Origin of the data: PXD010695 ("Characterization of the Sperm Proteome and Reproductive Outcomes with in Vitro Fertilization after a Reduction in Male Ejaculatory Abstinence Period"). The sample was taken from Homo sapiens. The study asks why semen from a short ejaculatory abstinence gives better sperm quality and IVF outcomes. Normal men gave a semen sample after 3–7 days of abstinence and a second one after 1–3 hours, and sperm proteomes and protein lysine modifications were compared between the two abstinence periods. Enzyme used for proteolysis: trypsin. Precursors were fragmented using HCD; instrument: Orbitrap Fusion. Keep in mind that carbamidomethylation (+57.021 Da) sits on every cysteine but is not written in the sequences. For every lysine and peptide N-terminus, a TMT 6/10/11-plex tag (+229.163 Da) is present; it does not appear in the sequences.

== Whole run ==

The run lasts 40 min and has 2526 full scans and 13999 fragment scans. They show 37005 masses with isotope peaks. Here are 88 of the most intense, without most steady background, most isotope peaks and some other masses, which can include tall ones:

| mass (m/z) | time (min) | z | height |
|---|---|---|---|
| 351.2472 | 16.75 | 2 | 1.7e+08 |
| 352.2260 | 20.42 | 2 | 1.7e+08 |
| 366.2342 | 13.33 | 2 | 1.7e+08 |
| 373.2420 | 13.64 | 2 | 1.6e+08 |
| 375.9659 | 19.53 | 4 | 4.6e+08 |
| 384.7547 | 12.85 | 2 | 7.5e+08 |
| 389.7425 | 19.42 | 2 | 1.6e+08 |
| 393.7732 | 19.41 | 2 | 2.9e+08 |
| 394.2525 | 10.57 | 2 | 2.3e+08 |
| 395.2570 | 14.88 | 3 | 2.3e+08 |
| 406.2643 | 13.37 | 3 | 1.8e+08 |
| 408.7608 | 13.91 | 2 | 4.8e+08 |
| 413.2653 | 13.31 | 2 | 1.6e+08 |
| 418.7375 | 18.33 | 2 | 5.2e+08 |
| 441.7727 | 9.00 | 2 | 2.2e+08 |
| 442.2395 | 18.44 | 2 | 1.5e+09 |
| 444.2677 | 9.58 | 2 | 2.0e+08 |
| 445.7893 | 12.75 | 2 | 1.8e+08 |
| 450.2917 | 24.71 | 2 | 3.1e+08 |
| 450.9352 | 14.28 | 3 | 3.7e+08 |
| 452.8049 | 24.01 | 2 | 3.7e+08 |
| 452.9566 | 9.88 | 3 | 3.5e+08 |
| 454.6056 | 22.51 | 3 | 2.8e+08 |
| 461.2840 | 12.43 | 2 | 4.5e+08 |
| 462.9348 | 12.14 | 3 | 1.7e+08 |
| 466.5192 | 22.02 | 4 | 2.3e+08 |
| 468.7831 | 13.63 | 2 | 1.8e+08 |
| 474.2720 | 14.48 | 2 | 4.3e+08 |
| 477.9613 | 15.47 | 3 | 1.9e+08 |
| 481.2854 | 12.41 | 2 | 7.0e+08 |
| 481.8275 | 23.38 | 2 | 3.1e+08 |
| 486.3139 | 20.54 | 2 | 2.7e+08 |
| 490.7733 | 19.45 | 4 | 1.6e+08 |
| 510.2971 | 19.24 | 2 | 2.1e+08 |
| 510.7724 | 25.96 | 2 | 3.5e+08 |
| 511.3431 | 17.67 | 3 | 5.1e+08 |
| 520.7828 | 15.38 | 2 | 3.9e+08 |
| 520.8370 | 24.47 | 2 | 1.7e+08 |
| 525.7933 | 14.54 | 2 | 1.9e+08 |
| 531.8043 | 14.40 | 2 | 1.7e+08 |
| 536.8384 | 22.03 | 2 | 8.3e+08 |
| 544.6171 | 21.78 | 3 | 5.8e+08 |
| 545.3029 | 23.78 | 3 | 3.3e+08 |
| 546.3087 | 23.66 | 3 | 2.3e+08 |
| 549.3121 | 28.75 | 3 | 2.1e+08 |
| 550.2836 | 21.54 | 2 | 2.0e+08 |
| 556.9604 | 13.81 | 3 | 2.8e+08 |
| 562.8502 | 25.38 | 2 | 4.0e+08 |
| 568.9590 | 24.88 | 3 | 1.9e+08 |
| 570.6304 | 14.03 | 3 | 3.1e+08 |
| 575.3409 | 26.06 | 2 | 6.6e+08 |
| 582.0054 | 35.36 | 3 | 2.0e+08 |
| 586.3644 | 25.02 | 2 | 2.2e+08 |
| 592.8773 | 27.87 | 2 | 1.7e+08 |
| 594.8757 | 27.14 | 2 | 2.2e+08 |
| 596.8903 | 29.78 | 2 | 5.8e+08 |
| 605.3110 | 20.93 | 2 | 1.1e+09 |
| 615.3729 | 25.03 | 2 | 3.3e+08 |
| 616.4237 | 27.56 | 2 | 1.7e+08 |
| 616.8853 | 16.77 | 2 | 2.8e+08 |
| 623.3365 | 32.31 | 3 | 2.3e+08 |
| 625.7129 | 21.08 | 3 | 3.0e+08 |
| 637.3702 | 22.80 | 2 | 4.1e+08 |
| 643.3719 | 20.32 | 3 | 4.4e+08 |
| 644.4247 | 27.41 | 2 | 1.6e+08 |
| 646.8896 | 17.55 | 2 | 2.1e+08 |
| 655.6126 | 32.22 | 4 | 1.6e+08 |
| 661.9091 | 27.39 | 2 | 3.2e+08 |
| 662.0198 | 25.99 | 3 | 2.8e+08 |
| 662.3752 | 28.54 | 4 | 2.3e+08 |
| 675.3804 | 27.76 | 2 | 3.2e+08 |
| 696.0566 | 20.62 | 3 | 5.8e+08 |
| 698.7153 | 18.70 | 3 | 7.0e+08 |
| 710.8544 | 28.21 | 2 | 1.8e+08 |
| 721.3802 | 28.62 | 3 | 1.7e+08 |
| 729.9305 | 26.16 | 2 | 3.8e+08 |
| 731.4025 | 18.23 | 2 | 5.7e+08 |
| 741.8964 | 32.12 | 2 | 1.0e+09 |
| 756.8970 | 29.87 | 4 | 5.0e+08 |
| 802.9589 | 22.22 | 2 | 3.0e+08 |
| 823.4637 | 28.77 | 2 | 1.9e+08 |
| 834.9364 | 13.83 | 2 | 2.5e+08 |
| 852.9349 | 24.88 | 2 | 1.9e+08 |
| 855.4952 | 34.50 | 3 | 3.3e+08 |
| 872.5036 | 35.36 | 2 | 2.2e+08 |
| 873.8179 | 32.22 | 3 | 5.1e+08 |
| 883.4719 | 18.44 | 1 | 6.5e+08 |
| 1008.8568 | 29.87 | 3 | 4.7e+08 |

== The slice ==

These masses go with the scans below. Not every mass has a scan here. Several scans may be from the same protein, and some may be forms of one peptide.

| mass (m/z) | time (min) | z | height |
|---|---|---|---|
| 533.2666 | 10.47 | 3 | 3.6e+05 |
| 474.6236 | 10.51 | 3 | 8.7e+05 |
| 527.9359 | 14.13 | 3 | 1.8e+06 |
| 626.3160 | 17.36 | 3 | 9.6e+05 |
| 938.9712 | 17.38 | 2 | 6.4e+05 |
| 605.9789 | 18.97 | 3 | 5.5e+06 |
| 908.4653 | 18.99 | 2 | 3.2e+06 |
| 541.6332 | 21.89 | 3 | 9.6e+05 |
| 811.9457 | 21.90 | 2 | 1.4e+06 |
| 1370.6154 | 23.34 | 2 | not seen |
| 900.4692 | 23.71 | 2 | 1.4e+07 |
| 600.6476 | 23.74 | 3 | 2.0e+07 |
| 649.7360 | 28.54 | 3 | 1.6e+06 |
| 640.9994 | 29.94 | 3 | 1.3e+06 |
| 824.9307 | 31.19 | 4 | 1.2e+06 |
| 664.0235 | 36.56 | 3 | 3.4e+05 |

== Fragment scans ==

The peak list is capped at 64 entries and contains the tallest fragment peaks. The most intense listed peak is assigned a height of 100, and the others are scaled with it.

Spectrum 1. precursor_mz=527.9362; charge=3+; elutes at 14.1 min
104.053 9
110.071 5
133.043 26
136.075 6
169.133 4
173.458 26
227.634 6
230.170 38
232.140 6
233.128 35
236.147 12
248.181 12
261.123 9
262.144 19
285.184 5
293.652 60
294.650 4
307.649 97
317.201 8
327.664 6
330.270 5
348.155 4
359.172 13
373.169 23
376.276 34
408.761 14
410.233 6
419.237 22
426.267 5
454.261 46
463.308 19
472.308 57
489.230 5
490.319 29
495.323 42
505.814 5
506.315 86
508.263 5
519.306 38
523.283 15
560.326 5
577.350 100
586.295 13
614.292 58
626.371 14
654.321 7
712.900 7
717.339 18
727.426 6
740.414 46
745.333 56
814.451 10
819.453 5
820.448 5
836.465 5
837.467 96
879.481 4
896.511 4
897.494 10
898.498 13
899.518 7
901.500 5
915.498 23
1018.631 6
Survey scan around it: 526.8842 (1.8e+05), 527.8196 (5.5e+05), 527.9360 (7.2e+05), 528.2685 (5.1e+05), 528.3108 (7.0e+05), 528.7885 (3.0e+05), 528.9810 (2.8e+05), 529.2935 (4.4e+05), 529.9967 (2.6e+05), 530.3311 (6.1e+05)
Putative peptide: SHCMPYSNK [confident, 99%]
From: Tripartite motif-containing protein 42 (TRIM42, Q8IWZ5)
Explained peaks:
imm M	104.05
imm H	110.07
imm C(cam)	133.04
imm Y	136.08
b2++	227.63
tag ion	230.17
int. PY-CO	233.13
int. PY	261.12
b3++	307.65
b1	317.20
int. PYS	348.16
b4++	373.17
y1	376.28
y5-H2O++	410.23
y5++	419.24
a2	426.27
b2	454.26
y2-H2O	472.31
y2	490.32
y3-NH3	560.33
y3	577.35
a3	586.30
b3	614.29
a4	717.34
y4	740.41
b4	745.33
y5-H2O	819.45
y5	837.47

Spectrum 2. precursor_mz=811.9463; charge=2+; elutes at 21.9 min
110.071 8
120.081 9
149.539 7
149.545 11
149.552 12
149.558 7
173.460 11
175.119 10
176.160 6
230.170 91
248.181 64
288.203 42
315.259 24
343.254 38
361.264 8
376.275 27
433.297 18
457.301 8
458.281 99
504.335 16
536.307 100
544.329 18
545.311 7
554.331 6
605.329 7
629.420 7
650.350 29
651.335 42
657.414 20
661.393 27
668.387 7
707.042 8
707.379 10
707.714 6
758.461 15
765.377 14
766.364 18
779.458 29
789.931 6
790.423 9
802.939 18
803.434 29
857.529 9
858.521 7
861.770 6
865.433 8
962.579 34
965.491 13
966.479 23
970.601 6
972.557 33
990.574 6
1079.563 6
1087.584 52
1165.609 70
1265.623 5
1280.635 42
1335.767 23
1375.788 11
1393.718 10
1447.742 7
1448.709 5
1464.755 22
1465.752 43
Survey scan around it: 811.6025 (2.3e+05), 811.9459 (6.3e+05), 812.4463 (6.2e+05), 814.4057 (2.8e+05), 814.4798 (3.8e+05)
Putative peptide: INSITVDN(deam)CK [confident, 99%]
From: Adenylyl cyclase-associated protein 1 (CAP1, Q01518)
Explained peaks:
tag ion	230.17
a1	315.26
b1	343.25
y1	376.28
b2	457.30
y2	536.31
b3	544.33
a4	629.42
y3	651.34
b4	657.41
b5	758.46
y4	766.36
precursor-H2O++	802.94
precursor-NH3++	803.43
b6	857.53
y5	865.43
y6	966.48
b7	972.56
y7	1079.56
b8	1087.58
y9	1280.64

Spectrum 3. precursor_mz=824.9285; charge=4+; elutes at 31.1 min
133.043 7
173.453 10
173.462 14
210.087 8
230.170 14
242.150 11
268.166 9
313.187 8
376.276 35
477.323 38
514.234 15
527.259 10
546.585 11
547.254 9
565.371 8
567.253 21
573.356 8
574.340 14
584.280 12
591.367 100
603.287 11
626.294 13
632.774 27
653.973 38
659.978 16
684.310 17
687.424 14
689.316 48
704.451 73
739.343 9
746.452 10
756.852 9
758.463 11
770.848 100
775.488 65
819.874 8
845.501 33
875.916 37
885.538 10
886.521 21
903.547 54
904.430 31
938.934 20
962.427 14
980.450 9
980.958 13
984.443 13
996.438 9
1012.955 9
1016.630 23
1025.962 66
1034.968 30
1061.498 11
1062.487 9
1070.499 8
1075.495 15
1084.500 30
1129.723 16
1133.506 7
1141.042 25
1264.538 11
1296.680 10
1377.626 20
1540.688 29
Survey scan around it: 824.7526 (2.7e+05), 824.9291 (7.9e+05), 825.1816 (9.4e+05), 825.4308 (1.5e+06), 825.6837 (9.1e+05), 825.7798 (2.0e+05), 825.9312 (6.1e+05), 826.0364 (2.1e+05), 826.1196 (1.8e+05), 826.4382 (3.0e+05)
Putative peptide: CHPDQEHMIYPLGCTVLIQAINTK [confident, 99%]
From: Cilia- and flagella-associated protein 52 (CFAP52, Q8N1V2)
Explained peaks:
imm C(cam)	133.04
tag ion	230.17
int. IQ	242.15
int. PLG	268.17
int. IQA	313.19
y1	376.28
y2	477.32
b10+++	514.23
b2	527.26
b11+++	546.59
b7++	567.25
y3-H2O	573.36
y3-NH3	574.34
b12+++	584.28
y3	591.37
b13+++	603.29
b8++	632.77
y4-NH3	687.42
b9++	689.32
y4	704.45
b4	739.34
y5-NH3	758.46
b10++	770.85
y5	775.49
b12++	875.92
y6-H2O	885.54
y6-NH3	886.52
y6	903.55
b13++	904.43
b14++	984.44
b6	996.44
y7	1016.63
b15-H2O++	1025.96
b15++	1034.97
b16-H2O++	1075.50
b16++	1084.50
y8	1129.72
b7	1133.51
b17++	1141.04
b8	1264.54
b9	1377.63
b10	1540.69

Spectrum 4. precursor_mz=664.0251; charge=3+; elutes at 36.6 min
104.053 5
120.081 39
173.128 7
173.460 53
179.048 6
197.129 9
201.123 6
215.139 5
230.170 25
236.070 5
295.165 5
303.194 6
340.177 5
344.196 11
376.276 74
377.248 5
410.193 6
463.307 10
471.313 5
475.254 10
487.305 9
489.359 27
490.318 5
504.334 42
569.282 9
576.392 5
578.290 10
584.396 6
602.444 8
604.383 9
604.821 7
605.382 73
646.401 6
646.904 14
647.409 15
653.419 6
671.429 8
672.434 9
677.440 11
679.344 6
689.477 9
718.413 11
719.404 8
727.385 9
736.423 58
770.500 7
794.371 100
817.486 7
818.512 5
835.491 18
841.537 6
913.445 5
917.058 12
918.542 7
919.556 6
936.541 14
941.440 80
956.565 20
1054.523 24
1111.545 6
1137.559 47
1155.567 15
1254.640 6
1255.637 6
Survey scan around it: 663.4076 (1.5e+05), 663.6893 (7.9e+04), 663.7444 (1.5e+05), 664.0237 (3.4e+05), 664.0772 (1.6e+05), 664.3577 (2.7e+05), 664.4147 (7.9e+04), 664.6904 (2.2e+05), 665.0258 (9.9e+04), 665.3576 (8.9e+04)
Putative peptide: MNFGDFLTVMTQK [confident, 99%]
From: Centrin-2 (CETN2, P41208)
Explained peaks:
imm M	104.05
imm F	120.08
int. TV-CO	173.13
int. LT-H2O	197.13
int. TV	201.12
int. LT	215.14
tag ion	230.17
y3++	303.19
y1	376.28
b2	475.25
y2-NH3	487.31
y2	504.33
y3	605.38
b4	679.34
y4-H2O	718.41
y4	736.42
b5	794.37
y5-H2O	817.49
y5	835.49
a6	913.45
y6	936.54
b6	941.44
b7	1054.52
b8-H2O	1137.56
b8	1155.57
b9	1254.64
b9 isotope	1255.64

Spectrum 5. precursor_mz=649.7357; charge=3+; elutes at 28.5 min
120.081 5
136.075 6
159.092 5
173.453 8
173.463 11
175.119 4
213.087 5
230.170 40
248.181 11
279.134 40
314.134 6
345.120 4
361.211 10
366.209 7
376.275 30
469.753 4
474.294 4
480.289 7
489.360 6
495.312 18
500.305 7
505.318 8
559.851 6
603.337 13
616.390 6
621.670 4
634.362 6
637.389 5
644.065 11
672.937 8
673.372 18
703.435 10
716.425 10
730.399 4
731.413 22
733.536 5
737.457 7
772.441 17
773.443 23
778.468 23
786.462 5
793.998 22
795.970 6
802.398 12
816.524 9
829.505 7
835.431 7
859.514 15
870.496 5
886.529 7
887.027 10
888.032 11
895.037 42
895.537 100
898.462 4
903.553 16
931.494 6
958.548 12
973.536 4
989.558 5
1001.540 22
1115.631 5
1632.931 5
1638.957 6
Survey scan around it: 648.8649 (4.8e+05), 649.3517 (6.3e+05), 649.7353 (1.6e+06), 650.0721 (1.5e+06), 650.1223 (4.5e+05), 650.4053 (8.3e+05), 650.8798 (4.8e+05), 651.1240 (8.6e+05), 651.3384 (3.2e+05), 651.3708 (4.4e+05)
Putative peptide: MLEILEQQKK [confident, 99%]
From: Uridine 5'-monophosphate synthase (UMPS, P11172)
Explained peaks:
tag ion	230.17
b1	361.21
y1	376.28
b2	474.29
y5++	559.85
b3	603.34
y6++	616.39
precursor-NH3+++	644.07
y7++	672.94
b4	716.43
y2	733.54
y8++	737.46
b9++	786.46
y9++	794.00
b5	829.51
b6	958.55

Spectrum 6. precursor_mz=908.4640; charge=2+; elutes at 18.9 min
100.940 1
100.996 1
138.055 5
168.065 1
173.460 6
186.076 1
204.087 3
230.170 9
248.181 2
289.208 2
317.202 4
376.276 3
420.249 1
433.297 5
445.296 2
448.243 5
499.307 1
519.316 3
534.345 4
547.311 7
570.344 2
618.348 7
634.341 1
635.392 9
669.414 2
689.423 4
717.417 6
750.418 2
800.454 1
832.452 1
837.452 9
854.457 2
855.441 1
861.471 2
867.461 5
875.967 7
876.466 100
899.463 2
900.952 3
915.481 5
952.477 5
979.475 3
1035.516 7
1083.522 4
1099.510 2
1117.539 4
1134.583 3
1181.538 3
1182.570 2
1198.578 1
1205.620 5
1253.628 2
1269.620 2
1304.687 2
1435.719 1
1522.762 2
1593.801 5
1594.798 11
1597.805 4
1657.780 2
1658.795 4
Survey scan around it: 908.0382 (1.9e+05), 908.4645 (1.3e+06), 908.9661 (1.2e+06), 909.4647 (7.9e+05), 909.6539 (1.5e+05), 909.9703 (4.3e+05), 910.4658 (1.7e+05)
Putative peptide: SMVAVM(ox)DSDTTGK [confident, 99%]
From: Calpain small subunit 1 (CAPNS1, P04632)
Explained peaks:
tag ion	230.17
a1	289.21
b1	317.20
y1	376.28
a2	420.25
y2	433.30
b2	448.24
a3	519.32
y3	534.35
b3	547.31
b4	618.35
y4	635.39
a5	689.42
b5	717.42
y5	750.42
b6-CH4SO	800.45
y6	837.45
precursor-CH4SO++	876.47
precursor-H2O++	899.46
b7-CH4SO	915.48
y7	952.48
b7	979.48
y8-CH4SO	1035.52
y8	1099.51
b9-CH4SO	1117.54
y9-CH4SO	1134.58
b9	1181.54
y9	1198.58
y10-CH4SO	1205.62
y10	1269.62
y11-CH4SO	1304.69

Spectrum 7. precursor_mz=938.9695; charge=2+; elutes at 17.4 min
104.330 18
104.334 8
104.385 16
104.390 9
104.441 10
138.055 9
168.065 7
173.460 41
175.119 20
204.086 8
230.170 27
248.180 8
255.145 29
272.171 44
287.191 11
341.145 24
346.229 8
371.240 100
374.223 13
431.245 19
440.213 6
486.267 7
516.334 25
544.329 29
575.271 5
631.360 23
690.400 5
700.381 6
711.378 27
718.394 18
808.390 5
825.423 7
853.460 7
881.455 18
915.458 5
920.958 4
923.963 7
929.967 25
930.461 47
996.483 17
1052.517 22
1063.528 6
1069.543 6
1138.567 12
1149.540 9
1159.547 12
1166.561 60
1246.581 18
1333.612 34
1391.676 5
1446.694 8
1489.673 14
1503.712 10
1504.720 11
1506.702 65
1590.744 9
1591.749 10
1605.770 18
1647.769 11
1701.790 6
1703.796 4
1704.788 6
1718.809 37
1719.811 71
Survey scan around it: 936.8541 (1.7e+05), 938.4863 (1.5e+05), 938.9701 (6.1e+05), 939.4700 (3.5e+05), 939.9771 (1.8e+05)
Putative peptide: GSGISSYGNNPQDVPR [confident, 99%]
From: Ectonucleoside triphosphate diphosphohydrolase 3 (ENTPD3, O75355)
Explained peaks:
y1	175.12
tag ion	230.17
y2-NH3	255.15
y2	272.17
b1	287.19
int. PQD	341.15
a2	346.23
y3	371.24
b2	374.22
b3	431.25
int. PQDV	440.21
y4	486.27
a4	516.33
b4	544.33
b5	631.36
a6	690.40
b6-H2O	700.38
y6	711.38
b6	718.39
y7-NH3	808.39
y7	825.42
a7	853.46
b7	881.46
precursor-H2O++	929.97
precursor-NH3++	930.46
y9	996.48
b9	1052.52
a10	1138.57
b10-NH3	1149.54
y10	1159.55
b10	1166.56
y11	1246.58
y12	1333.61
b12	1391.68
y13	1446.69
b13-NH3	1489.67
y14	1503.71
y14 isotope	1504.72
b13	1506.70
y15	1590.74
y15 isotope	1591.75
b14	1605.77

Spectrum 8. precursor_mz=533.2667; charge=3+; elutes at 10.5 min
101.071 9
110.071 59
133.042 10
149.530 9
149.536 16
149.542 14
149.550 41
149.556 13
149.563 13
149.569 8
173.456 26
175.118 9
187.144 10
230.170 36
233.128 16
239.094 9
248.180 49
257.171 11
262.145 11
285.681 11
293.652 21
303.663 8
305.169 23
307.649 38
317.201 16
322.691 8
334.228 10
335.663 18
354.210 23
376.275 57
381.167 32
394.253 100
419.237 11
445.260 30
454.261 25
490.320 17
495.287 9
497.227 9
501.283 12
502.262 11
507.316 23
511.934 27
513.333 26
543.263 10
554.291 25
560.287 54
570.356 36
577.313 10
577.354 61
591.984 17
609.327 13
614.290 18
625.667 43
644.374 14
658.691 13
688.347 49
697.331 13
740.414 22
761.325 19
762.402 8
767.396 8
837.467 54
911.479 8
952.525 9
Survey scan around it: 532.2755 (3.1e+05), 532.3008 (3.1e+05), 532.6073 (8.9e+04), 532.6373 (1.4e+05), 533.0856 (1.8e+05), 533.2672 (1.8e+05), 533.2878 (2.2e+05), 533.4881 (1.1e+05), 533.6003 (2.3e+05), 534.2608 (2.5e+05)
Relative to scan 1, this peptide measures about 15.99 Da heavier. Recurring here: scan 1's b3, b3++, y1, y2, y3, y4, y5 and y5++. Shifted by that mass, divided by the ion's charge: scan 1's b4 to 761.33, b4++ to 381.17.
Putative peptide: SHCM(ox)PYSNK [confident, 99%]
From: Tripartite motif-containing protein 42 (TRIM42, Q8IWZ5)
Explained peaks:
imm H	110.07
imm C(cam)	133.04
tag ion	230.17
b3++	307.65
b1	317.20
y1	376.28
b4++	381.17
y5++	419.24
b2	454.26
y2	490.32
precursor-CH4SO+++	511.93
y3	577.35
b3	614.29
b4-CH4SO	697.33
y4	740.41
b4	761.33
y5	837.47

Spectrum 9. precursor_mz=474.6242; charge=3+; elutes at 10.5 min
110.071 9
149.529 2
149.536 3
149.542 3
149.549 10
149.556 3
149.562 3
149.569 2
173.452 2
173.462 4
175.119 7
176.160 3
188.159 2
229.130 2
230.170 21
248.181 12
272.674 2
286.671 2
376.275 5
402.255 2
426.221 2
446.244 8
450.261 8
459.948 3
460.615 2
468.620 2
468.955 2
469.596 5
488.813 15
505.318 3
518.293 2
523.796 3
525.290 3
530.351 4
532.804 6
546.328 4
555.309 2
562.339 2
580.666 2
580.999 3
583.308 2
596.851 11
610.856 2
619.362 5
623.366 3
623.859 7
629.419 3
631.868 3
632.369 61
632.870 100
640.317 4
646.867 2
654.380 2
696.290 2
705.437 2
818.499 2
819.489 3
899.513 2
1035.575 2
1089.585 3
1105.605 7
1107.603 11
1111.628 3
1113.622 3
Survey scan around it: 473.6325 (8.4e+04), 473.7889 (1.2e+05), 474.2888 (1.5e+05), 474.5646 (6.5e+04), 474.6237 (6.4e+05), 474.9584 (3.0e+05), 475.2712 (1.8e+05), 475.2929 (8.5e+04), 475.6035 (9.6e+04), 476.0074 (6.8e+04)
Putative peptide: TDKGGEK [fairly confident, 90%]
From: Protein PBDC1 (PBDC1, Q9BVG4)
Explained peaks:
tag ion	230.17
y1	376.28
b3++	402.26
b2	446.24
precursor-H2O+++	468.62
precursor-H2O+++ isotope	468.96
y5++	488.81
y2	505.32
b6++	523.80
y6++	546.33
y3	562.34
y4	619.36

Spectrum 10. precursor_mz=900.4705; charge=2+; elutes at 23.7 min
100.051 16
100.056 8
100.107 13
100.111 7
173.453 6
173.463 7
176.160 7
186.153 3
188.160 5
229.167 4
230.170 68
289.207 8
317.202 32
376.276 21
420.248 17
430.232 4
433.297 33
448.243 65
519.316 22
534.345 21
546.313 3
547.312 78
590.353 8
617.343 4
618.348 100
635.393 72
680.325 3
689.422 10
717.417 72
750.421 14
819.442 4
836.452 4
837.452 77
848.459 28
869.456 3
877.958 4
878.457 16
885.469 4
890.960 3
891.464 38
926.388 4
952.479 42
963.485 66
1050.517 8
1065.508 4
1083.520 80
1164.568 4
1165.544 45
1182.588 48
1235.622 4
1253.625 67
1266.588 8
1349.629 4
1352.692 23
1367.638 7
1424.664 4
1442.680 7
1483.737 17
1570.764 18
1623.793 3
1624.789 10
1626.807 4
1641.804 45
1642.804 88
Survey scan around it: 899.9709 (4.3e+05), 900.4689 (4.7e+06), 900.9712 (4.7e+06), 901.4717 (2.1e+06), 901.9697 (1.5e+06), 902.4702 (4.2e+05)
Against scan 6, the neutral mass is about 15.99 Da lighter. Shared peaks include that scan's b5, y1, y2, y3, y4, y5, y6 and y7. Moved by the same mass: scan 6's b7 to 963.49, b9 to 1165.54, y8 to 1083.52, y9 to 1182.59, y10 to 1253.63.
Putative peptide: SMVAVMDSDTTGK [confident, 99%]
From: Calpain small subunit 1 (CAPNS1, P04632)
Explained peaks:
tag ion	230.17
a1	289.21
b1	317.20
y1	376.28
a2	420.25
b2-H2O	430.23
y2	433.30
b2	448.24
a3	519.32
y3	534.35
b3	547.31
a4	590.35
b4	618.35
y4	635.39
a5	689.42
b5	717.42
y5	750.42
y6-H2O	819.44
y6	837.45
b6	848.46
precursor-H2O++	891.46
y7	952.48
b7	963.49
b8	1050.52
y8-H2O	1065.51
y8	1083.52
y9-H2O	1164.57
b9	1165.54
y9	1182.59
y10-H2O	1235.62
y10	1253.63
b10	1266.59
b11-H2O	1349.63
y11	1352.69
b11	1367.64
b12	1424.66
y12	1483.74

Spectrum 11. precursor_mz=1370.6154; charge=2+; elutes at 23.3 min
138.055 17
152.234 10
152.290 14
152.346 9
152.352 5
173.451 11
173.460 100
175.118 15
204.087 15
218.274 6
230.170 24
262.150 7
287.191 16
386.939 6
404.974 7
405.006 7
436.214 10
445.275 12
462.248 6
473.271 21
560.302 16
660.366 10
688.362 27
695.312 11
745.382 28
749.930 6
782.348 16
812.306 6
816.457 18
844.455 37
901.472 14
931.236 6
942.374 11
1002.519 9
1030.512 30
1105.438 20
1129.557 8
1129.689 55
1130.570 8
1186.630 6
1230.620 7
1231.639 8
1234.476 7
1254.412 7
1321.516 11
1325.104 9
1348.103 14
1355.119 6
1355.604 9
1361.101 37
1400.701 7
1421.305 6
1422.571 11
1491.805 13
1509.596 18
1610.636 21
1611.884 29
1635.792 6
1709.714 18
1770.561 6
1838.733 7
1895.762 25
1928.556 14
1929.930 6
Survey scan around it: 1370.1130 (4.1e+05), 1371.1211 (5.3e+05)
Putative peptide: GWSQGVGEVTSTSEYCSCVSSSR isolated at M+1 [confident, 99%]
From: Protein FAM170A (FAM170A, A1A519)
Explained peaks:
y1	175.12
tag ion	230.17
y2	262.15
b1	287.19
y4	436.21
a2	445.28
b2	473.27
b3	560.30
a4	660.37
b4	688.36
y6	695.31
b5	745.38
y7	782.35
a6	816.46
b6	844.46
b7	901.47
y8	942.37
a8	1002.52
b8	1030.51
y9	1105.44
b10	1230.62
y10	1234.48
y11	1321.52
precursor-H2O++	1361.10
b12-H2O	1400.70
y12	1422.57
y13	1509.60
y14	1610.64
y15	1709.71
y16	1838.73
y17	1895.76

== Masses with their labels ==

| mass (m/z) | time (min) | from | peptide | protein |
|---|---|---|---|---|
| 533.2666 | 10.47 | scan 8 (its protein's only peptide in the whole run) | SHCM(ox)PYSNK | TRIM42 (rests on one peptide) |
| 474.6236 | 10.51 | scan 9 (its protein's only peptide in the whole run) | TDKGGEK | PBDC1 (rests on one peptide) |
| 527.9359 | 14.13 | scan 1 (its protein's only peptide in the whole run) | SHCMPYSNK | TRIM42 (rests on one peptide) |
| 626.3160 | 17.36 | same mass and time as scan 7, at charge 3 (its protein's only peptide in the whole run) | GSGISSYGNNPQDVPR | ENTPD3 (rests on one peptide) |
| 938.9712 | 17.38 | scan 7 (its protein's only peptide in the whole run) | GSGISSYGNNPQDVPR | ENTPD3 (rests on one peptide) |
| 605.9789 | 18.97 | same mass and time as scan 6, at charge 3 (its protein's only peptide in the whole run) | SMVAVM(ox)DSDTTGK | CAPNS1 (rests on one peptide) |
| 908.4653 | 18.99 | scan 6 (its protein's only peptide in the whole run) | SMVAVM(ox)DSDTTGK | CAPNS1 (rests on one peptide) |
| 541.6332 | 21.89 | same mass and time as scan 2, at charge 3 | INSITVDN(deam)CK | CAP1 |
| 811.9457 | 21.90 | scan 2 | INSITVDN(deam)CK | CAP1 |
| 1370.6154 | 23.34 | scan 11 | GWSQGVGEVTSTSEYCSCVSSSR isolated at M+1 | FAM170A |
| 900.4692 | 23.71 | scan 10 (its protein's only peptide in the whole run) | SMVAVMDSDTTGK | CAPNS1 (rests on one peptide) |
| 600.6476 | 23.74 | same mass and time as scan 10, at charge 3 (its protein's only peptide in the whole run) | SMVAVMDSDTTGK | CAPNS1 (rests on one peptide) |
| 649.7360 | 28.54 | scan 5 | MLEILEQQKK | UMPS |
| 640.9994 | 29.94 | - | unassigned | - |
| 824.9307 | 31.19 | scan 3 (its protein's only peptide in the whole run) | CHPDQEHMIYPLGCTVLIQAINTK | CFAP52 (rests on one peptide) |
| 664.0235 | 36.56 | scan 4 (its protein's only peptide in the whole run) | MNFGDFLTVMTQK | CETN2 (rests on one peptide) |